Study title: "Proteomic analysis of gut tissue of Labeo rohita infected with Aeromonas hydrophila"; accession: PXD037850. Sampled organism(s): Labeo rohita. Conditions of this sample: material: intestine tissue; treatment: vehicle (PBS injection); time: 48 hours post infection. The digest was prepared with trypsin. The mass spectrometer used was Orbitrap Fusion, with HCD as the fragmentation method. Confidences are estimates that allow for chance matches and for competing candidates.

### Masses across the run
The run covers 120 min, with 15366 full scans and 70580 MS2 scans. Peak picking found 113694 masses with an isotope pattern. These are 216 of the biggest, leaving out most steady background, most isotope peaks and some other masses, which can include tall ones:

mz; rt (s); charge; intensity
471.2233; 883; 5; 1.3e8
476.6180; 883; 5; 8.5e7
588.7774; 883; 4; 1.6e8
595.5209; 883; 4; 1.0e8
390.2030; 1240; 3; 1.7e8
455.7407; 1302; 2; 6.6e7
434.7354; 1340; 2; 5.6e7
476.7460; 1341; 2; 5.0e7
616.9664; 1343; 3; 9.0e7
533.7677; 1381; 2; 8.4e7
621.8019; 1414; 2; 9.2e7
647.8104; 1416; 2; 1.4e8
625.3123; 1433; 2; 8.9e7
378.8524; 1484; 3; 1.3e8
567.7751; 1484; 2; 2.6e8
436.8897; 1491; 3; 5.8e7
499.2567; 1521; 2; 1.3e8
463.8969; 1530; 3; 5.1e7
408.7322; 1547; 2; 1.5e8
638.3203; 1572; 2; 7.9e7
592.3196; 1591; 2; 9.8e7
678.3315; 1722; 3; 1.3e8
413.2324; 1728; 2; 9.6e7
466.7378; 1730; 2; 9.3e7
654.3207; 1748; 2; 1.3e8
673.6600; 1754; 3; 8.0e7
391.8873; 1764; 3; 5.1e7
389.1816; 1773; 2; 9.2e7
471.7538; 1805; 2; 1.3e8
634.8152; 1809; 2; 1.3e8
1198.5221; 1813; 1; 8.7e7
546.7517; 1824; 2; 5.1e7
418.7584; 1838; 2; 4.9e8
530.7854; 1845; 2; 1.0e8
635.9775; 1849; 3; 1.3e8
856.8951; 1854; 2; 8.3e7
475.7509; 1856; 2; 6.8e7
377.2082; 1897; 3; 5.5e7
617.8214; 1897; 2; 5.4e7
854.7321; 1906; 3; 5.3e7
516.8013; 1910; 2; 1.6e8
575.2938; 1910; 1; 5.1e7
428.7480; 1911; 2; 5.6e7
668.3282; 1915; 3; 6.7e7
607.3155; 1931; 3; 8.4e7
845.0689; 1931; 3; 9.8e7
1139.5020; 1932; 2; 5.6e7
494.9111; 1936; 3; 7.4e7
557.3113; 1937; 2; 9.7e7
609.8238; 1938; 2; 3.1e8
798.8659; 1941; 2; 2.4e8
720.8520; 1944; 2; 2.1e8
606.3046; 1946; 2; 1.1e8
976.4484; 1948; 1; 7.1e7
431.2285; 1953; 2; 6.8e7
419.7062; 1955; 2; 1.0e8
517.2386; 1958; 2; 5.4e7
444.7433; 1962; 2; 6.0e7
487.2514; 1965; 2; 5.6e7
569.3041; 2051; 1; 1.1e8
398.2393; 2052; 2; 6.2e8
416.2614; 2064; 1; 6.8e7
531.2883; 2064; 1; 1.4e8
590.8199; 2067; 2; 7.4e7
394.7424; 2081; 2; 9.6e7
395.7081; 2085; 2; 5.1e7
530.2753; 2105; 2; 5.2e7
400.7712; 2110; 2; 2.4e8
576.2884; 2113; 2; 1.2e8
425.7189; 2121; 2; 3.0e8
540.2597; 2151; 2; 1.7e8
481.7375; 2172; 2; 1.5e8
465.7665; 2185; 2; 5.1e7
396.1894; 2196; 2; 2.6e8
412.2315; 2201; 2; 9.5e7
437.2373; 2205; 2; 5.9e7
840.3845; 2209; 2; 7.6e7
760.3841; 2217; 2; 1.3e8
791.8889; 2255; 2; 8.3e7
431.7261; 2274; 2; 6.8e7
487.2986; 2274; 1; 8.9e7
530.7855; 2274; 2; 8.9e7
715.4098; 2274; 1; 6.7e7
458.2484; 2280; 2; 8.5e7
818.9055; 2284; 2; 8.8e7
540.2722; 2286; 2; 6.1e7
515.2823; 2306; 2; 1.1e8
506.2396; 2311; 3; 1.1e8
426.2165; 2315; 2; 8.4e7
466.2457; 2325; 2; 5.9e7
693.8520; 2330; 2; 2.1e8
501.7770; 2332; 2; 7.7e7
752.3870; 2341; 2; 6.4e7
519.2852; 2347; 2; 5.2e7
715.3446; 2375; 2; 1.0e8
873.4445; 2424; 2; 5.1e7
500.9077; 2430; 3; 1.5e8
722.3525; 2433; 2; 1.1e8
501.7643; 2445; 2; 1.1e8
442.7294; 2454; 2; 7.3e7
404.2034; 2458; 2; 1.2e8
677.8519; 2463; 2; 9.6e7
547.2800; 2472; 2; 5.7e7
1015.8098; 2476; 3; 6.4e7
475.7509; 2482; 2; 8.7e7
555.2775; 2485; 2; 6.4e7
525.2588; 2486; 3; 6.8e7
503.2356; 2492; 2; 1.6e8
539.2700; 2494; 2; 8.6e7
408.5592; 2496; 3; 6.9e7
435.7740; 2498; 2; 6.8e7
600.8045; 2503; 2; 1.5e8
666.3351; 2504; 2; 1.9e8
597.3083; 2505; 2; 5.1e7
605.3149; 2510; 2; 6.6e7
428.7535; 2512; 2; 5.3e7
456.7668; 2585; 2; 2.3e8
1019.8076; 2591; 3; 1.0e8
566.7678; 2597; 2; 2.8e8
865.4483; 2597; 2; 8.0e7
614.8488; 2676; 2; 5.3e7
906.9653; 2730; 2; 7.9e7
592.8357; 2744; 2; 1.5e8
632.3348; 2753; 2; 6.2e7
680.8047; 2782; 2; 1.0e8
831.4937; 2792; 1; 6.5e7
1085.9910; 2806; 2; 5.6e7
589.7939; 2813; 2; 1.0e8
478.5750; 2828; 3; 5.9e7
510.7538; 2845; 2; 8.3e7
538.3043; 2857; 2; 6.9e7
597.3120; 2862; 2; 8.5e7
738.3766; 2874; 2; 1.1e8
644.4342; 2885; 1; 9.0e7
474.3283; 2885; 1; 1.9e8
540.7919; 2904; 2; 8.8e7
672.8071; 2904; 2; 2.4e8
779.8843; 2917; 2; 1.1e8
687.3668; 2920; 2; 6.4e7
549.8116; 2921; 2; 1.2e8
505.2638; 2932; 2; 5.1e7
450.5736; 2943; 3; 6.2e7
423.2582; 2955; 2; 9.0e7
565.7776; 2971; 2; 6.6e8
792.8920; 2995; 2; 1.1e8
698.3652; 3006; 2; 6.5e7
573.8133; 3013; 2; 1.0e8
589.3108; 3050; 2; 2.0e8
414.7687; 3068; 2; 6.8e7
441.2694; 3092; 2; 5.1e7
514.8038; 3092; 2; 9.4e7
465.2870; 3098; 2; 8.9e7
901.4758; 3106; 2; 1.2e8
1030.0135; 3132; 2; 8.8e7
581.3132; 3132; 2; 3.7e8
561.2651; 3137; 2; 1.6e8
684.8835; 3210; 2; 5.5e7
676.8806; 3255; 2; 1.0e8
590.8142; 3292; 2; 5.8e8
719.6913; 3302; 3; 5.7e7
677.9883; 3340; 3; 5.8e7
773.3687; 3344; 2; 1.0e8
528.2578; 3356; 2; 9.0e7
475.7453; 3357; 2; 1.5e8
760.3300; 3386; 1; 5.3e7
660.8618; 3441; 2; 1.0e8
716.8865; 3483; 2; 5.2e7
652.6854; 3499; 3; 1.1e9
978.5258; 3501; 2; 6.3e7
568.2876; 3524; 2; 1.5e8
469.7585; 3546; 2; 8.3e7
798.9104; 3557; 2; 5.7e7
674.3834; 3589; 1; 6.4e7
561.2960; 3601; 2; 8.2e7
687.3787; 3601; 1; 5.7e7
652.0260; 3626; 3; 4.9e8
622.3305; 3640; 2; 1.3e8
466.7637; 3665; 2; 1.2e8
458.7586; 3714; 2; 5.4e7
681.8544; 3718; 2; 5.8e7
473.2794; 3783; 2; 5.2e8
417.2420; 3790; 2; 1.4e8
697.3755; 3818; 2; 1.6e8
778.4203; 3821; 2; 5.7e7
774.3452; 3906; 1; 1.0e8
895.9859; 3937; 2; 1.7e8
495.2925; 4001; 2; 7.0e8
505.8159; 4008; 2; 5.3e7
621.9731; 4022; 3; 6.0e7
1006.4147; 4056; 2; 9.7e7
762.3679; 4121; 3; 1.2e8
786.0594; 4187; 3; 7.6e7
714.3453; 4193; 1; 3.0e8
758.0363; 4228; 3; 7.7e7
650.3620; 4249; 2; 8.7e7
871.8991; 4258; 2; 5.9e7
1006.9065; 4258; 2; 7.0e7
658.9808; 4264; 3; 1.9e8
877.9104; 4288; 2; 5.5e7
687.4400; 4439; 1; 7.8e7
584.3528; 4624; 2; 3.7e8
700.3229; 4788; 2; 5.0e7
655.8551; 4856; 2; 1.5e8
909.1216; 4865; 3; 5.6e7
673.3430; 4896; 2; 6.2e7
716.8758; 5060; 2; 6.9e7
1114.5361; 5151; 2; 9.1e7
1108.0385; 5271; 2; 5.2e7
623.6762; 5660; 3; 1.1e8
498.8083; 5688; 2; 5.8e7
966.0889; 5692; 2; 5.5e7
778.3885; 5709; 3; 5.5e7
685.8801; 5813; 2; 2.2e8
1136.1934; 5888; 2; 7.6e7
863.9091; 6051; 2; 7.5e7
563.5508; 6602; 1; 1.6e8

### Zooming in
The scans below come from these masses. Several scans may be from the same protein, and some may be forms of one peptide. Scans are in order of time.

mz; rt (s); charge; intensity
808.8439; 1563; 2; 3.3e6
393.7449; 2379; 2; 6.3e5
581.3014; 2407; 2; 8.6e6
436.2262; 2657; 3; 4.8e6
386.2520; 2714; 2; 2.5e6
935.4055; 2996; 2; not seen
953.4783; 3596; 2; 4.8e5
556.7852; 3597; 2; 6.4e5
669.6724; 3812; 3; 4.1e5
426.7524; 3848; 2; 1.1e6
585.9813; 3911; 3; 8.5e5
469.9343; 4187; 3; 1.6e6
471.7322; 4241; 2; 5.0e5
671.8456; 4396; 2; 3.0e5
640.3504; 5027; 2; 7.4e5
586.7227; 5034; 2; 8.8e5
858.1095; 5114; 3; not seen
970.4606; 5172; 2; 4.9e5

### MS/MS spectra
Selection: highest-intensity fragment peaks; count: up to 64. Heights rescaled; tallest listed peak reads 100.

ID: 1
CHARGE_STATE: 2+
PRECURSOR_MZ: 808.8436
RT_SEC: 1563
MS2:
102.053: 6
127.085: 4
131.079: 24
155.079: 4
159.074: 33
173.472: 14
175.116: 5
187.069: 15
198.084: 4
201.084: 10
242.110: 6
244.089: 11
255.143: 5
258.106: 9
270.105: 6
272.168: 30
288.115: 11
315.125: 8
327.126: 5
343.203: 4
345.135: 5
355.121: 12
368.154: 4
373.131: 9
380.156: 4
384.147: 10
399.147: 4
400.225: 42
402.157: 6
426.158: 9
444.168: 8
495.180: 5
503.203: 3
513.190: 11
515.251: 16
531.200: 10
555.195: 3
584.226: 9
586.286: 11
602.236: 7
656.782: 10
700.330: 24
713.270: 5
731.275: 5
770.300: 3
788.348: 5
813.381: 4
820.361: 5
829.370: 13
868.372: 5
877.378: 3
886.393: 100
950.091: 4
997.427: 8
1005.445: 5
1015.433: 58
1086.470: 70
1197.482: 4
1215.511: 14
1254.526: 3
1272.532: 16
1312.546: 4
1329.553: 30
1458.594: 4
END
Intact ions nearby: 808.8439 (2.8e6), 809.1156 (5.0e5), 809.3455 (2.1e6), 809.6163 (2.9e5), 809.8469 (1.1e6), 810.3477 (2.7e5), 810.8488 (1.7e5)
First choice: SAEGGEAEGENADGAPR
Estimated probability: 0.99
From: AT-hook motif nuclear-localized protein 10 (H4Q32_006396, A0ABQ8LRH3)
Peak annotations: y9 886.393; y11 1086.470; y10 1015.433; y4 400.225; b2 159.074; y14 1329.553; y2 272.168; y7 700.330; a2 131.079; y13 1272.532; y5 515.251; internal EG 187.069; y12 1215.511; y8 829.370; b3 288.115; y6 586.286; internal EN 244.089; b6-H2O 513.190; b6 531.200; b5-H2O 384.147; internal AE 201.084; internal EGGE 373.131; b7-H2O 584.226; internal AEG 258.106; y10-H2O 997.427; internal ENA 315.125; b7 602.236; b5 402.157; imm. E 102.053; b3-H2O 270.105; b4-H2O 327.126; b4 345.135; y9-H2O 868.372; b8-H2O 713.270; b8 731.275; y2-NH3 255.143; y1 175.116; y3 343.203; y15 1458.594; a6 503.203; y13-H2O 1254.526

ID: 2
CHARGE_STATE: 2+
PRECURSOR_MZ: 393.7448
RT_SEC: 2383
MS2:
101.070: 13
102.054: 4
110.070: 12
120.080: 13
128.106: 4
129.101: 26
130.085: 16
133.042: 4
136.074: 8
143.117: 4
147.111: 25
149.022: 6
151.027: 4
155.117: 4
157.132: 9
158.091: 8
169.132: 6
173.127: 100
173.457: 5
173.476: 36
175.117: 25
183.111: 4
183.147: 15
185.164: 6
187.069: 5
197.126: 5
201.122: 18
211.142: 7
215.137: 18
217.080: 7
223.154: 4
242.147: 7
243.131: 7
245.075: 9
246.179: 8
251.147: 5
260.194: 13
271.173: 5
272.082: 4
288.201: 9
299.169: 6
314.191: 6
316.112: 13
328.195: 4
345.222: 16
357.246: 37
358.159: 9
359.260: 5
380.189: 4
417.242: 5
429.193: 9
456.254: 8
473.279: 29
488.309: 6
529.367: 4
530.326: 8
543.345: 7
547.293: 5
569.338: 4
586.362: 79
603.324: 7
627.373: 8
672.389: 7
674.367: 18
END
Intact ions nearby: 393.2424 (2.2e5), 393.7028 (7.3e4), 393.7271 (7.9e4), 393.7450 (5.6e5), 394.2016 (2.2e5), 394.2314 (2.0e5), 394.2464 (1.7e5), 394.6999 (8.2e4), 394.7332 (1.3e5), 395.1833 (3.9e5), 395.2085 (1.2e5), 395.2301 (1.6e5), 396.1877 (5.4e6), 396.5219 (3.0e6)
First choice: TVLQGIR
Estimated probability: 0.99
From: Proline dehydrogenase (H4Q32_017051, A0ABQ8M7N3)
Peak annotations: a2 173.127; y5 586.362; y4 473.279; y1 175.117; b2 201.122; y3 345.222; imm. Q 101.070; y2 288.201; y4-NH3 456.254; y1-NH3 158.091; internal LQG 299.169; y2-NH3 271.173; y3-NH3 328.195; b2-H2O 183.111; y5-NH3 569.338

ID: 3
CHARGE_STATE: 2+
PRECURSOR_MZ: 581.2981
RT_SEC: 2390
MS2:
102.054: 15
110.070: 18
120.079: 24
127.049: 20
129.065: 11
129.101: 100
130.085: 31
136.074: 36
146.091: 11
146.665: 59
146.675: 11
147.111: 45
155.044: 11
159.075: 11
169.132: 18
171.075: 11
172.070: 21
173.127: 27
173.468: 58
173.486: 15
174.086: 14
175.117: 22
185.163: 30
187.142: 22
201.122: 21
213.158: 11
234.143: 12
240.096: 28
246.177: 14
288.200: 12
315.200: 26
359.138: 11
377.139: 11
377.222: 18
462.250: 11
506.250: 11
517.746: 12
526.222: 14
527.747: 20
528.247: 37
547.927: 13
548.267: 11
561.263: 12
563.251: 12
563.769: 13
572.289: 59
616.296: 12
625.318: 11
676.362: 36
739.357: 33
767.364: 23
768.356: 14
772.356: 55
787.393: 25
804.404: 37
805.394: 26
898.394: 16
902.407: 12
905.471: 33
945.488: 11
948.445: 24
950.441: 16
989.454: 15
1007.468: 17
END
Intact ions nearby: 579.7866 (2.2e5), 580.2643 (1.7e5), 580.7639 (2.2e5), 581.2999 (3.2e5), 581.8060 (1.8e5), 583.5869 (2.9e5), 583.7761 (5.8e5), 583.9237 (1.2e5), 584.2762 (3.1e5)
First choice: QQTQGLEMVK
Estimated probability: 0.85
Runners-up: none of these (0.15)
From: X-ray repair cross-complementing 5 (ROHU_008203, A0A498MC33)
Peak annotations: y1-H2O 129.101; precursor-H2O++ 572.289; y1 147.111; y7 804.404; y6 676.362; y8 905.471; y1-NH3 130.085; b2-NH3 240.096; y7-NH3 787.393; b7-H2O 767.364; y3 377.222; b8-H2O 898.394; imm. E 102.054; y2 246.177; b7-NH3 768.356; b5-NH3 526.222; y4 506.250

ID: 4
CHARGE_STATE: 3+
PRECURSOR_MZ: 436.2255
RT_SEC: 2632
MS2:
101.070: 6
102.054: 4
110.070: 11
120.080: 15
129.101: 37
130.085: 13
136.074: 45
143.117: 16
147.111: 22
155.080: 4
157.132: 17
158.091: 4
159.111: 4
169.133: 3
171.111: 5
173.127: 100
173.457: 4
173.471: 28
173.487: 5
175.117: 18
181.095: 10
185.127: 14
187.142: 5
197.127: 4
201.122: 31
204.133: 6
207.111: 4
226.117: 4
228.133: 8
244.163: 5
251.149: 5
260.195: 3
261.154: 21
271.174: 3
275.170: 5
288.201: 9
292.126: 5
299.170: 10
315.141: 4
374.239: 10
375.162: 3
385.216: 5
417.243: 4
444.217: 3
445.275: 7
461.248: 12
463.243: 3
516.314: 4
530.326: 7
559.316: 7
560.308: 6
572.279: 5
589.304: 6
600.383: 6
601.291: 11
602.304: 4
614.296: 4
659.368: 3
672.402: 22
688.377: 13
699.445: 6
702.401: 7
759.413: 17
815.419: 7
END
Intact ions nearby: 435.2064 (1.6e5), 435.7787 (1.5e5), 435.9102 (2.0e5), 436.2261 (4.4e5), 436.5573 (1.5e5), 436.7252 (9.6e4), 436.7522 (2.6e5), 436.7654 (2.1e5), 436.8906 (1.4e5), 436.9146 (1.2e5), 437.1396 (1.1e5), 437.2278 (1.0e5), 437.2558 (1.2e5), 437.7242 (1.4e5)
First choice: no reliable match

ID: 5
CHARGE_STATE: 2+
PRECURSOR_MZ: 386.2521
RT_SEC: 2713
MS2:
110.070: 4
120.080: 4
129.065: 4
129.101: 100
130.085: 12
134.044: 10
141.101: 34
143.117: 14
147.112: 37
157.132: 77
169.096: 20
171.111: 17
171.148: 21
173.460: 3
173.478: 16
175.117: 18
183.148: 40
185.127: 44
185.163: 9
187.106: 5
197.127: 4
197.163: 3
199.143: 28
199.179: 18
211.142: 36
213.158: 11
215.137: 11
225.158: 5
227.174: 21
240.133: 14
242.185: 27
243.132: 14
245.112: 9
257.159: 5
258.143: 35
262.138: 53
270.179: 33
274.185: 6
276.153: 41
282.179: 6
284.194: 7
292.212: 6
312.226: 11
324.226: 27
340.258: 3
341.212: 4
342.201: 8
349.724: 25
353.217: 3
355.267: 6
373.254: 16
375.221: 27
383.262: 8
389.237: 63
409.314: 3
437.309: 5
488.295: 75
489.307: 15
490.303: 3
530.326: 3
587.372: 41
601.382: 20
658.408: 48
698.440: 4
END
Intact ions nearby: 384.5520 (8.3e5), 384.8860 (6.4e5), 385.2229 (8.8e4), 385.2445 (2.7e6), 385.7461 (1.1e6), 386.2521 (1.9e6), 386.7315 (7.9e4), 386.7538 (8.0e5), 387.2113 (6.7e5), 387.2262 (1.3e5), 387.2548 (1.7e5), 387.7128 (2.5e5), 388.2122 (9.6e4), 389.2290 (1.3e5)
First choice: LAVVLEK
Estimated probability: 0.99
From: AT-hook motif nuclear-localized protein 10 (H4Q32_006396, A0ABQ8LRH3)
Peak annotations: y1-H2O 129.101; a2 157.132; y3 389.237; y6 658.408; b2 185.127; y2 276.153; y5 587.372; y1 147.112; y2-H2O 258.143; internal AVV 270.179; y1-NH3 130.085; internal VVL 312.226; b4 383.262; internal VLE 342.201; b3 284.194; a4 355.267

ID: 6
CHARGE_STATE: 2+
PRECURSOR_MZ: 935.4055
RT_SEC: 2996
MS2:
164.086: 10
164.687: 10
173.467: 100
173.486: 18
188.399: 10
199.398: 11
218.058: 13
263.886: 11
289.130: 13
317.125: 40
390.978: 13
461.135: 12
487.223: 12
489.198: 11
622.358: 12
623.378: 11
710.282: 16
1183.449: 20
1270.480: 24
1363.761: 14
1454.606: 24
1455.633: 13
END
First choice: C(+57.02)GVVALSGQC(+57.02)GAMGGSC(+57.02)AK
Estimated probability: 0.90
From: Microfibrillar-associated protein 2 (H4Q32_030784, A0ABQ8LAU8)
Peak annotations: b3 317.125; y13 1270.480; y15 1454.606; y12 1183.449; y7 710.282; b2 218.058; a3 289.130; b5 487.223

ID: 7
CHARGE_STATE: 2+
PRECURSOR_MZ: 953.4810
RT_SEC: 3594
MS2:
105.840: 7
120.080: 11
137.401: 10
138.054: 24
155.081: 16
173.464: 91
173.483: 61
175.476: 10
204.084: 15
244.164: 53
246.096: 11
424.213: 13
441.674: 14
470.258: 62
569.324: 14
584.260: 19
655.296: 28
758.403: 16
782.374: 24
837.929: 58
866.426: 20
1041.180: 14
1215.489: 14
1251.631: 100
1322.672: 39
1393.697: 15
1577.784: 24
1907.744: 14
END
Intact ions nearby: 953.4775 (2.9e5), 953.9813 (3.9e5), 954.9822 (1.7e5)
First choice: SSGPPSAAPVEEVEVPEPK
Estimated probability: 0.90
From: CDV3-like protein (H4Q32_020330, A0ABQ8LEH6)
Peak annotations: y11 1251.631; y4 470.258; y16++ 837.929; y2 244.164; y12 1322.672; b8 655.296; y15 1577.784; y17++ 866.426; b7 584.260; internal GP 155.081; y13 1393.697; y5 569.324; internal PPSAA 424.213

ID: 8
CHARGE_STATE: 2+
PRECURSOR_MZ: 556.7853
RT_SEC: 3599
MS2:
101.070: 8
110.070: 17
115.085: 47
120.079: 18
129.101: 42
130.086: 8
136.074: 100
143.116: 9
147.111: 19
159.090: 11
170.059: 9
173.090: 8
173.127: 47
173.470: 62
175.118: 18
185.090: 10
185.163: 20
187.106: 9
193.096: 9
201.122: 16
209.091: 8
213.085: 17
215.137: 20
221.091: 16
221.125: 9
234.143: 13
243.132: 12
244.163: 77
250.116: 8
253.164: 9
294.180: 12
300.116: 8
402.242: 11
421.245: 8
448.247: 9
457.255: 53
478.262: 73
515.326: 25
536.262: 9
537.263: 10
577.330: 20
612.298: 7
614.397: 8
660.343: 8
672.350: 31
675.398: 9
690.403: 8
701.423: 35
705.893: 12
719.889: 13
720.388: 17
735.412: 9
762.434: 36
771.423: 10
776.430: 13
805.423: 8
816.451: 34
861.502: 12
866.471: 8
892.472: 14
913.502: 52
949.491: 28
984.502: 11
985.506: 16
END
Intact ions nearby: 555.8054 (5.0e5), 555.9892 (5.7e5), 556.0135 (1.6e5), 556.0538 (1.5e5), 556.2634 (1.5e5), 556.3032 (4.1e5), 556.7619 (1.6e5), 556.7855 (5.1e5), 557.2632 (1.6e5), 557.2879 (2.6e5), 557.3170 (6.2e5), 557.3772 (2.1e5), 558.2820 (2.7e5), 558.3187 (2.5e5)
First choice: YGSDIVPFSK
Estimated probability: 0.99
From: X-ray repair cross-complementing 5 (ROHU_008203, A0A498MC33)
Peak annotations: imm. Y 136.074; y4 478.262; y1-H2O 129.101; y9 949.491; y5 577.330; y1 147.111; imm. F 120.079; b2 221.091; y8 892.472; y2 234.143; a2 193.096; y1-NH3 130.086

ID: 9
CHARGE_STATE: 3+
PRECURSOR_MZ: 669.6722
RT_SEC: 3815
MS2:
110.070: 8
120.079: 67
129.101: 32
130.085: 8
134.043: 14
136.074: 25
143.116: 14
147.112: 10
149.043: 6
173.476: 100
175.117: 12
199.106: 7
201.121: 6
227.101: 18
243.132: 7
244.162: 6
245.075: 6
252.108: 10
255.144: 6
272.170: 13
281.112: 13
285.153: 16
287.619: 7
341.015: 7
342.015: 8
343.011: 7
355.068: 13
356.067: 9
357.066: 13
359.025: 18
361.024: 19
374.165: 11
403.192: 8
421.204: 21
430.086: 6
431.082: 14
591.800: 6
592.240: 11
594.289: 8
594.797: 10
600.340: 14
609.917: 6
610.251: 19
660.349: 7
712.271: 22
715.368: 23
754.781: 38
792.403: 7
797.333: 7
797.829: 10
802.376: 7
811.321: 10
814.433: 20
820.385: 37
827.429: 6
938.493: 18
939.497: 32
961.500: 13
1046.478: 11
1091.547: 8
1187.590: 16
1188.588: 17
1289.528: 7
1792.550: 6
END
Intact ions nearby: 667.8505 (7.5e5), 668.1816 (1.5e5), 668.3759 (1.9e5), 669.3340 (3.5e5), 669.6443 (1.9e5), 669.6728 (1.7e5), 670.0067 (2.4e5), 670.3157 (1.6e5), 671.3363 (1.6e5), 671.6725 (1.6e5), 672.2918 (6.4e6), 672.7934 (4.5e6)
First choice: HNPSSSPLPEFVDGTAVPR
Estimated probability: 0.99
From: TBC1 domain family member 24 (ROHU_013831, A0A498L1B2)
Peak annotations: imm. F 120.079; b8 820.385; y7 715.368; y8 814.433; b6 610.251; y11 13C 1188.588; y11 1187.590; y6 600.340; y2 272.170; y9 961.500; y1 175.117; b10 1046.478; b6-H2O 592.240; internal PEF 374.165; b2 252.108; imm. H 110.070; b8-H2O 802.376; y2-NH3 255.144

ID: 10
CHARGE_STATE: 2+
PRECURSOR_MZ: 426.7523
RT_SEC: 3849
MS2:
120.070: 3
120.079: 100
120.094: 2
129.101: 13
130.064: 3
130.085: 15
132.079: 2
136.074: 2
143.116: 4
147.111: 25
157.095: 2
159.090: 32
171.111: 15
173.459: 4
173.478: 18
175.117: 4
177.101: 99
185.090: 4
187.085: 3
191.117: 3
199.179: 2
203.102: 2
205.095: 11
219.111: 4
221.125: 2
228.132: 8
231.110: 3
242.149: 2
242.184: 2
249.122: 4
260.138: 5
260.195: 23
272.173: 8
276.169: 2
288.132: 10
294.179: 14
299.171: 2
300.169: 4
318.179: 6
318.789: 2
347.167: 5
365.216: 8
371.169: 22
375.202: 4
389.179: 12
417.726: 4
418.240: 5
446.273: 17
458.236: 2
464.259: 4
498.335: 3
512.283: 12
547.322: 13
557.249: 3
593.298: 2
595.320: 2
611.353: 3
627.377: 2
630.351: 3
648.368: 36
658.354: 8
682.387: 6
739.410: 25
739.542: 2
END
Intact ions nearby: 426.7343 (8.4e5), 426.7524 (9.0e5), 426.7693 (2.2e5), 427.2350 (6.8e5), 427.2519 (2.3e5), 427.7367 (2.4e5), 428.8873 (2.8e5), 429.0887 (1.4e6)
First choice: IGAVFAFK
Estimated probability: 0.99
From: Sterol carrier protein 2 (ROHU_009296, A0A498M8P4)
Peak annotations: imm. F 120.079; y1 147.111; y7 739.410; y1-NH3 130.085; b2 171.111; y2 294.179; y1-H2O 129.101; y4 512.283; y3 365.216; internal GAV 228.132; internal AVF 318.179; y6 682.387; precursor-NH3++ 418.240; internal GAVF 375.202; a2 143.116; y5 611.353; b3 242.149; y2-H2O 276.169

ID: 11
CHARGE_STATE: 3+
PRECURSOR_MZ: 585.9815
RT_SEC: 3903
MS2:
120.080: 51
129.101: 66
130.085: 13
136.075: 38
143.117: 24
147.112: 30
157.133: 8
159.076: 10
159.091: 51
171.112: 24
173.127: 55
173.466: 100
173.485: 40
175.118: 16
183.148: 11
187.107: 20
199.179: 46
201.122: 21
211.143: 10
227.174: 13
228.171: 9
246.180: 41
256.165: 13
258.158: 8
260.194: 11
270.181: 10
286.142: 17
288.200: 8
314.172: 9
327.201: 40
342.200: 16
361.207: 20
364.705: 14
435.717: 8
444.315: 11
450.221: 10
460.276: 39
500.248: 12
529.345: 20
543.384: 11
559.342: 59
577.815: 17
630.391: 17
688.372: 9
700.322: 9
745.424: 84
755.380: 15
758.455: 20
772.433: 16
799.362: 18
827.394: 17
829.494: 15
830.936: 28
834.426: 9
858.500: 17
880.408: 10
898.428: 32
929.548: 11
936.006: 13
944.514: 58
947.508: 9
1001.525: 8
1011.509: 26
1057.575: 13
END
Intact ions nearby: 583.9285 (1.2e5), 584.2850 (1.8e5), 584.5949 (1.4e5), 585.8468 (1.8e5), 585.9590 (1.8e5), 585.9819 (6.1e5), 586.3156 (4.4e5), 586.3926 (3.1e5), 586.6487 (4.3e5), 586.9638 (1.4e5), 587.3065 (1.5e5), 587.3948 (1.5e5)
First choice: VKDGPGGSEALWVVDVK
Estimated probability: 0.99
From: Sterol carrier protein 2 (ROHU_009296, A0A498M8P4)
Peak annotations: y6 745.424; y1-H2O 129.101; y5 559.342; imm. W 159.091; y2 246.180; y4 460.276; b10 898.428; y1 147.112; b11 1011.509; y3 361.207; y7 858.500; b9 827.394; y6-NH3++ 364.705; y1-NH3 130.085; internal EALW 500.248; y8 929.548; b2-NH3 211.143; b10-H2O 880.408; b2 228.171; internal EAL 314.172

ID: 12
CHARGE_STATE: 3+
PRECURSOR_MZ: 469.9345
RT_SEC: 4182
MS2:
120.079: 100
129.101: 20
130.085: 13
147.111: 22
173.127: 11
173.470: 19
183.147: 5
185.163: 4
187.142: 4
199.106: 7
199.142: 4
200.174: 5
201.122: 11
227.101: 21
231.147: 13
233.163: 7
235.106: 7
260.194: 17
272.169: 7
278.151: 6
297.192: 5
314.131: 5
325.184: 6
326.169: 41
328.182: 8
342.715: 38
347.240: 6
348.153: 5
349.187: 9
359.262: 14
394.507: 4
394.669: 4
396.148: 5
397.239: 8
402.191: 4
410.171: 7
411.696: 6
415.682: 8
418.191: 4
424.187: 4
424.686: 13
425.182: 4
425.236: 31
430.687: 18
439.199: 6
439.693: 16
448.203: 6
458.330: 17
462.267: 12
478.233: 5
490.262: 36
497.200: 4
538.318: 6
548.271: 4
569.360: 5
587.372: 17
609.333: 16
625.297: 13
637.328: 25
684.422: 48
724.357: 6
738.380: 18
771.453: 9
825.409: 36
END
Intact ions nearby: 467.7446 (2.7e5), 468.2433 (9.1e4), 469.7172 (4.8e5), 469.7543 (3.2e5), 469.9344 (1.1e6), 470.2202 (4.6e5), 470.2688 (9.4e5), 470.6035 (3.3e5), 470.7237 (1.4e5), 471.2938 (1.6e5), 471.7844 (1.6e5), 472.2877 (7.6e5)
First choice: KVDFFSPEVVIK
Estimated probability: 0.99
From: AT-hook motif nuclear-localized protein 10 (H4Q32_006396, A0ABQ8LRH3)
Peak annotations: imm. F 120.079; y6 684.422; b3-NH3 326.169; y6++ 342.715; b4 490.262; internal PEVV 425.236; b5 637.328; y1 147.111; internal PE 227.101; y1-H2O 129.101; y5 587.372; y4 458.330; y2 260.194; a5 609.333; y3 359.262; y1-NH3 130.085; a4 462.267; y7 771.453; internal EVV 328.182; internal PE-CO 199.106; internal FS 235.106; b6 724.357; b3-H2O 325.184; internal PEVVI 538.318; a2 200.174; y5-H2O 569.360; internal SPE 314.131; internal VV 199.142; internal DFFS 497.200

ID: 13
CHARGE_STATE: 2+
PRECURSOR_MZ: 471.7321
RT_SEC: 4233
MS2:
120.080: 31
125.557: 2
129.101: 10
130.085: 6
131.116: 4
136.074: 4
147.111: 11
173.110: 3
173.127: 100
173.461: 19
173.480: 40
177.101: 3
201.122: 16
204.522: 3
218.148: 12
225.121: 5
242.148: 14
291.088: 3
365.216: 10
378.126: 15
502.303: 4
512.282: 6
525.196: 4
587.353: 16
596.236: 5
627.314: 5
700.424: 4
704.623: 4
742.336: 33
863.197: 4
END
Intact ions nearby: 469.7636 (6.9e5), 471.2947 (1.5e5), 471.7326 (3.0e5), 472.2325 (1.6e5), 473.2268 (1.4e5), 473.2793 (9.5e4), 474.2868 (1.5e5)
First choice: SLDDFFAK
Estimated probability: 0.99
From: CDV3-like protein (H4Q32_020330, A0ABQ8LEH6)
Peak annotations: a2 173.127; y6 742.336; imm. F 120.080; b2 201.122; internal DDF 378.126; y2 218.148; y1 147.111; y3 365.216; y1-H2O 129.101; y1-NH3 130.085; y4 512.282; y5 627.314; internal DDFF 525.196

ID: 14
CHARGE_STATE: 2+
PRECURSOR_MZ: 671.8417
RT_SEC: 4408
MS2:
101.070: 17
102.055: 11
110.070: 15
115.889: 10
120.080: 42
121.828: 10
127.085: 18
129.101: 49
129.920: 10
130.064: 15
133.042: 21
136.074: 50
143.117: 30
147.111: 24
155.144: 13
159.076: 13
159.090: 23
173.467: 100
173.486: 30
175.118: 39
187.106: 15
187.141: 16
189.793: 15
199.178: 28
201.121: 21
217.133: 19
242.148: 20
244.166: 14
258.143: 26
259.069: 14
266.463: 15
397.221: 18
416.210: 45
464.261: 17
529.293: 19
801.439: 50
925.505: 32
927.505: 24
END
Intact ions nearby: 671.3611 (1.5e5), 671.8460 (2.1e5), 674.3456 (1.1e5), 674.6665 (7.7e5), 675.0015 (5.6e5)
First choice: TGVC(+57.02)PWILPDGK
Estimated probability: 0.80
Runners-up: none of these (0.20)
From: S-adenosylmethionine synthase (H4Q32_022717, A0ABQ8MB36), if the peptide is right
Peak annotations: y1-H2O 129.101; y4 416.210; y8 925.505; b3 258.143; y1 147.111; imm. W 159.090; imm. C(cam) 133.042; y5 529.293; internal PWI 397.221; y2-NH3 187.106; b2 159.076

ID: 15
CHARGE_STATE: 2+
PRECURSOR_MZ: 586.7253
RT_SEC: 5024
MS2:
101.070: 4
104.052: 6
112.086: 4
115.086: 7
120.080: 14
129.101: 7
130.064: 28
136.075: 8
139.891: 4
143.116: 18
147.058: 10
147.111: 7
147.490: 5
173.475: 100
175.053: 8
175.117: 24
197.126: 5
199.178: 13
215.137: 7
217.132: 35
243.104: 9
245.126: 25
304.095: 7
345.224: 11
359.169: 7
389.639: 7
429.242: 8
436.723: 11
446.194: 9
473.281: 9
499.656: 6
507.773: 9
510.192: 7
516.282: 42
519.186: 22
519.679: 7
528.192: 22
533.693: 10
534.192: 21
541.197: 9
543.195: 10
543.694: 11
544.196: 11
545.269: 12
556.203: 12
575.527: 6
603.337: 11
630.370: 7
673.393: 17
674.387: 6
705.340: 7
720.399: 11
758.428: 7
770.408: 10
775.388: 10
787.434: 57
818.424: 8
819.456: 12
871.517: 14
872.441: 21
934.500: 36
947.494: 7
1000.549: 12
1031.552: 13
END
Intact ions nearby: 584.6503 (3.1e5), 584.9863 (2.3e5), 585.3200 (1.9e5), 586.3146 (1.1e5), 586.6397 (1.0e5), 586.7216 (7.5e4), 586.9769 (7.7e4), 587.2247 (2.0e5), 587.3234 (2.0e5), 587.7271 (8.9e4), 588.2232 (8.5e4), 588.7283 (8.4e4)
First choice: unidentified

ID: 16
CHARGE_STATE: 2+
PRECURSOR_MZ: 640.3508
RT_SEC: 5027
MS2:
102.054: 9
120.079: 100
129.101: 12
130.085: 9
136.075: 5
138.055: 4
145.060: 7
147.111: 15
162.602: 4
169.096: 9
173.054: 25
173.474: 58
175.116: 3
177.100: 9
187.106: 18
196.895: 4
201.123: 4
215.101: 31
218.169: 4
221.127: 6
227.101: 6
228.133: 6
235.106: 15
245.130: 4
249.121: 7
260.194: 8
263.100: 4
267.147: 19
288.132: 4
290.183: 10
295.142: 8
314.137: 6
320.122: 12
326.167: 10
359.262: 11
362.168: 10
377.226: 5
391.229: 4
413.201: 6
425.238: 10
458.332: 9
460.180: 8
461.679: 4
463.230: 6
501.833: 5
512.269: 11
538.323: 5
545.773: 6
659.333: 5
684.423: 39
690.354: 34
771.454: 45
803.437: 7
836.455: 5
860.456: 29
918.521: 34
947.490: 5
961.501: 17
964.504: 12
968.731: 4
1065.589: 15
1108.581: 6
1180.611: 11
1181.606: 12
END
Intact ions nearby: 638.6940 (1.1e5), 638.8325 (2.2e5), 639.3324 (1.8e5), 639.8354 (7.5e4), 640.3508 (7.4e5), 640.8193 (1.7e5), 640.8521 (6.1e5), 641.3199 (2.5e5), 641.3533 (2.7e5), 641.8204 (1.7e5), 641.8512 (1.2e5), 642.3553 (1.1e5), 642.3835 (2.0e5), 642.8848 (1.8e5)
Compared with scan 12, the neutral mass is about 128.09 Da lighter. The peaks in common include scan 12's y1, y2, y3, y4, y6 and y7. Shifted by that mass: that scan's b4 to 362.168 (b3 here).
First choice: VDFFSPEVVIK
Estimated probability: 0.99
From: AT-hook motif nuclear-localized protein 10 (H4Q32_006396, A0ABQ8LRH3)
Peak annotations: imm. F 120.079; y7 771.454; y6 684.423; y8 918.521; b2 215.101; internal FF-CO 267.147; a2 187.106; y9 1065.589; internal FS 235.106; y1 147.111; y10 13C 1181.606; y1-H2O 129.101; y3 359.262; y10 1180.611; b3 362.168; internal PEV 326.167; internal PEVV 425.238; y4 458.332; y1-NH3 130.085; imm. E 102.054; internal FF 295.142; y2 260.194; internal SPEV 413.201; internal PE 227.101; y7-H2O++ 377.226; internal DF 263.100

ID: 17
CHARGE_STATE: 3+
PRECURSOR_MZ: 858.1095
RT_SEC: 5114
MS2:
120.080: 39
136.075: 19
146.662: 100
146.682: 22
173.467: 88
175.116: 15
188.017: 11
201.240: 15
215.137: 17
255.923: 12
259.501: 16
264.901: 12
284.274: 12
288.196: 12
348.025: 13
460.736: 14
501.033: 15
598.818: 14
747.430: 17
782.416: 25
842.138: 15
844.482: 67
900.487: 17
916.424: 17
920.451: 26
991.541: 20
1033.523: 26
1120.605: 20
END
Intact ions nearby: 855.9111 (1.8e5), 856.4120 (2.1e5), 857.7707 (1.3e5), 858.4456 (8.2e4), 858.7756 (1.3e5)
First choice: RGPTQGPPEIFSDAQFPSLLSTAR
Estimated probability: 0.90
From: CDV3-like protein (H4Q32_020330, A0ABQ8LEH6)
Peak annotations: y8 844.482; imm. F 120.080; b9 920.451; b10 1033.523; y9 991.541; y7 747.430; y1 175.116; b9++ 460.736

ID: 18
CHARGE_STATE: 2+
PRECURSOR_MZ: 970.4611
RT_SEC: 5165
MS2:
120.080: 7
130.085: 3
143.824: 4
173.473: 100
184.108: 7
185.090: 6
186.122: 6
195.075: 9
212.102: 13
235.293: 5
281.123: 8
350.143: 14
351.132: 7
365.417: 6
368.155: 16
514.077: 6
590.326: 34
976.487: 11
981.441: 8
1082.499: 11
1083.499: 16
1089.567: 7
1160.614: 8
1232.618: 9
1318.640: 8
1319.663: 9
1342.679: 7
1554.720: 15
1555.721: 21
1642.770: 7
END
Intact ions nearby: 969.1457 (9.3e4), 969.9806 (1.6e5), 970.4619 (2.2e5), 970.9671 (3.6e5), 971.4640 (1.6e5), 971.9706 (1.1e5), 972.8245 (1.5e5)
First choice: NPSSPDFLTFEDPQAFK
Estimated probability: 0.90
From: Proline dehydrogenase (H4Q32_017051, A0ABQ8M7N3)
Peak annotations: y5 590.326; y13 13C 1555.721; b4-H2O 368.155; y13 1554.720; b2 212.102; y9 1082.499; b2-NH3 195.075; b3-H2O 281.123; imm. F 120.080; a2 184.108; y11 1342.679; y1-NH3 130.085

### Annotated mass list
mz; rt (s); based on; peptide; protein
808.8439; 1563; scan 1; SAEGGEAEGENADGAPR; AT-hook motif nuclear-localized protein 10 (A0ABQ8LRH3)
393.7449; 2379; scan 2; TVLQGIR; Proline dehydrogenase (A0ABQ8M7N3)
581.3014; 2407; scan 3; QQTQGLEMVK; X-ray repair cross-complementing 5 (A0A498MC33)
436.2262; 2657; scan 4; unlabelled; -
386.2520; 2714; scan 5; LAVVLEK; AT-hook motif nuclear-localized protein 10 (A0ABQ8LRH3)
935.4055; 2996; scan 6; C(+57.02)GVVALSGQC(+57.02)GAMGGSC(+57.02)AK; Microfibrillar-associated protein 2 (A0ABQ8LAU8)
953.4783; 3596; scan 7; SSGPPSAAPVEEVEVPEPK; CDV3-like protein (A0ABQ8LEH6)
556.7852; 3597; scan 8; YGSDIVPFSK; X-ray repair cross-complementing 5 (A0A498MC33)
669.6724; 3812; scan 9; HNPSSSPLPEFVDGTAVPR; TBC1 domain family member 24 (A0A498L1B2)
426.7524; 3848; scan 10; IGAVFAFK; Sterol carrier protein 2 (A0A498M8P4)
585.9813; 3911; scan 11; VKDGPGGSEALWVVDVK; Sterol carrier protein 2 (A0A498M8P4)
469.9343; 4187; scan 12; KVDFFSPEVVIK; AT-hook motif nuclear-localized protein 10 (A0ABQ8LRH3)
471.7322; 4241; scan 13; SLDDFFAK; CDV3-like protein (A0ABQ8LEH6)
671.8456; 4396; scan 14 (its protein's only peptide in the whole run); TGVC(+57.02)PWILPDGK (uncertain); S-adenosylmethionine synthase (A0ABQ8MB36), if the peptide is right (rests on one peptide)
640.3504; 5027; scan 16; VDFFSPEVVIK; AT-hook motif nuclear-localized protein 10 (A0ABQ8LRH3)
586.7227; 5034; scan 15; unlabelled; -
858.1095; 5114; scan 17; RGPTQGPPEIFSDAQFPSLLSTAR; CDV3-like protein (A0ABQ8LEH6)
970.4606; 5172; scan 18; NPSSPDFLTFEDPQAFK; Proline dehydrogenase (A0ABQ8M7N3)

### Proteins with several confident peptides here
- Scans 1, 5, 12 and 16: 4 peptides of AT-hook motif nuclear-localized protein 10 (H4Q32_006396, A0ABQ8LRH3). These scans cover residues 51-62, 279-295 and 306-312 of its 390 residues.
- Scans 2 and 18: 2 peptides of Proline dehydrogenase (H4Q32_017051, A0ABQ8M7N3). These scans cover residues 37-53 and 460-466 of its 496 residues.
- Scans 3 and 8: 2 peptides of X-ray repair cross-complementing 5 (ROHU_008203, A0A498MC33). These scans cover residues 208-217 and 324-333 of its 500 residues.
- Scans 7, 13 and 17: 3 peptides of CDV3-like protein (H4Q32_020330, A0ABQ8LEH6). These scans cover residues 12-19, 125-143 and 160-183 of its 230 residues.
- Scans 10 and 11: 2 peptides of Sterol carrier protein 2 (ROHU_009296, A0A498M8P4). These scans cover residues 446-470 of its 538 residues.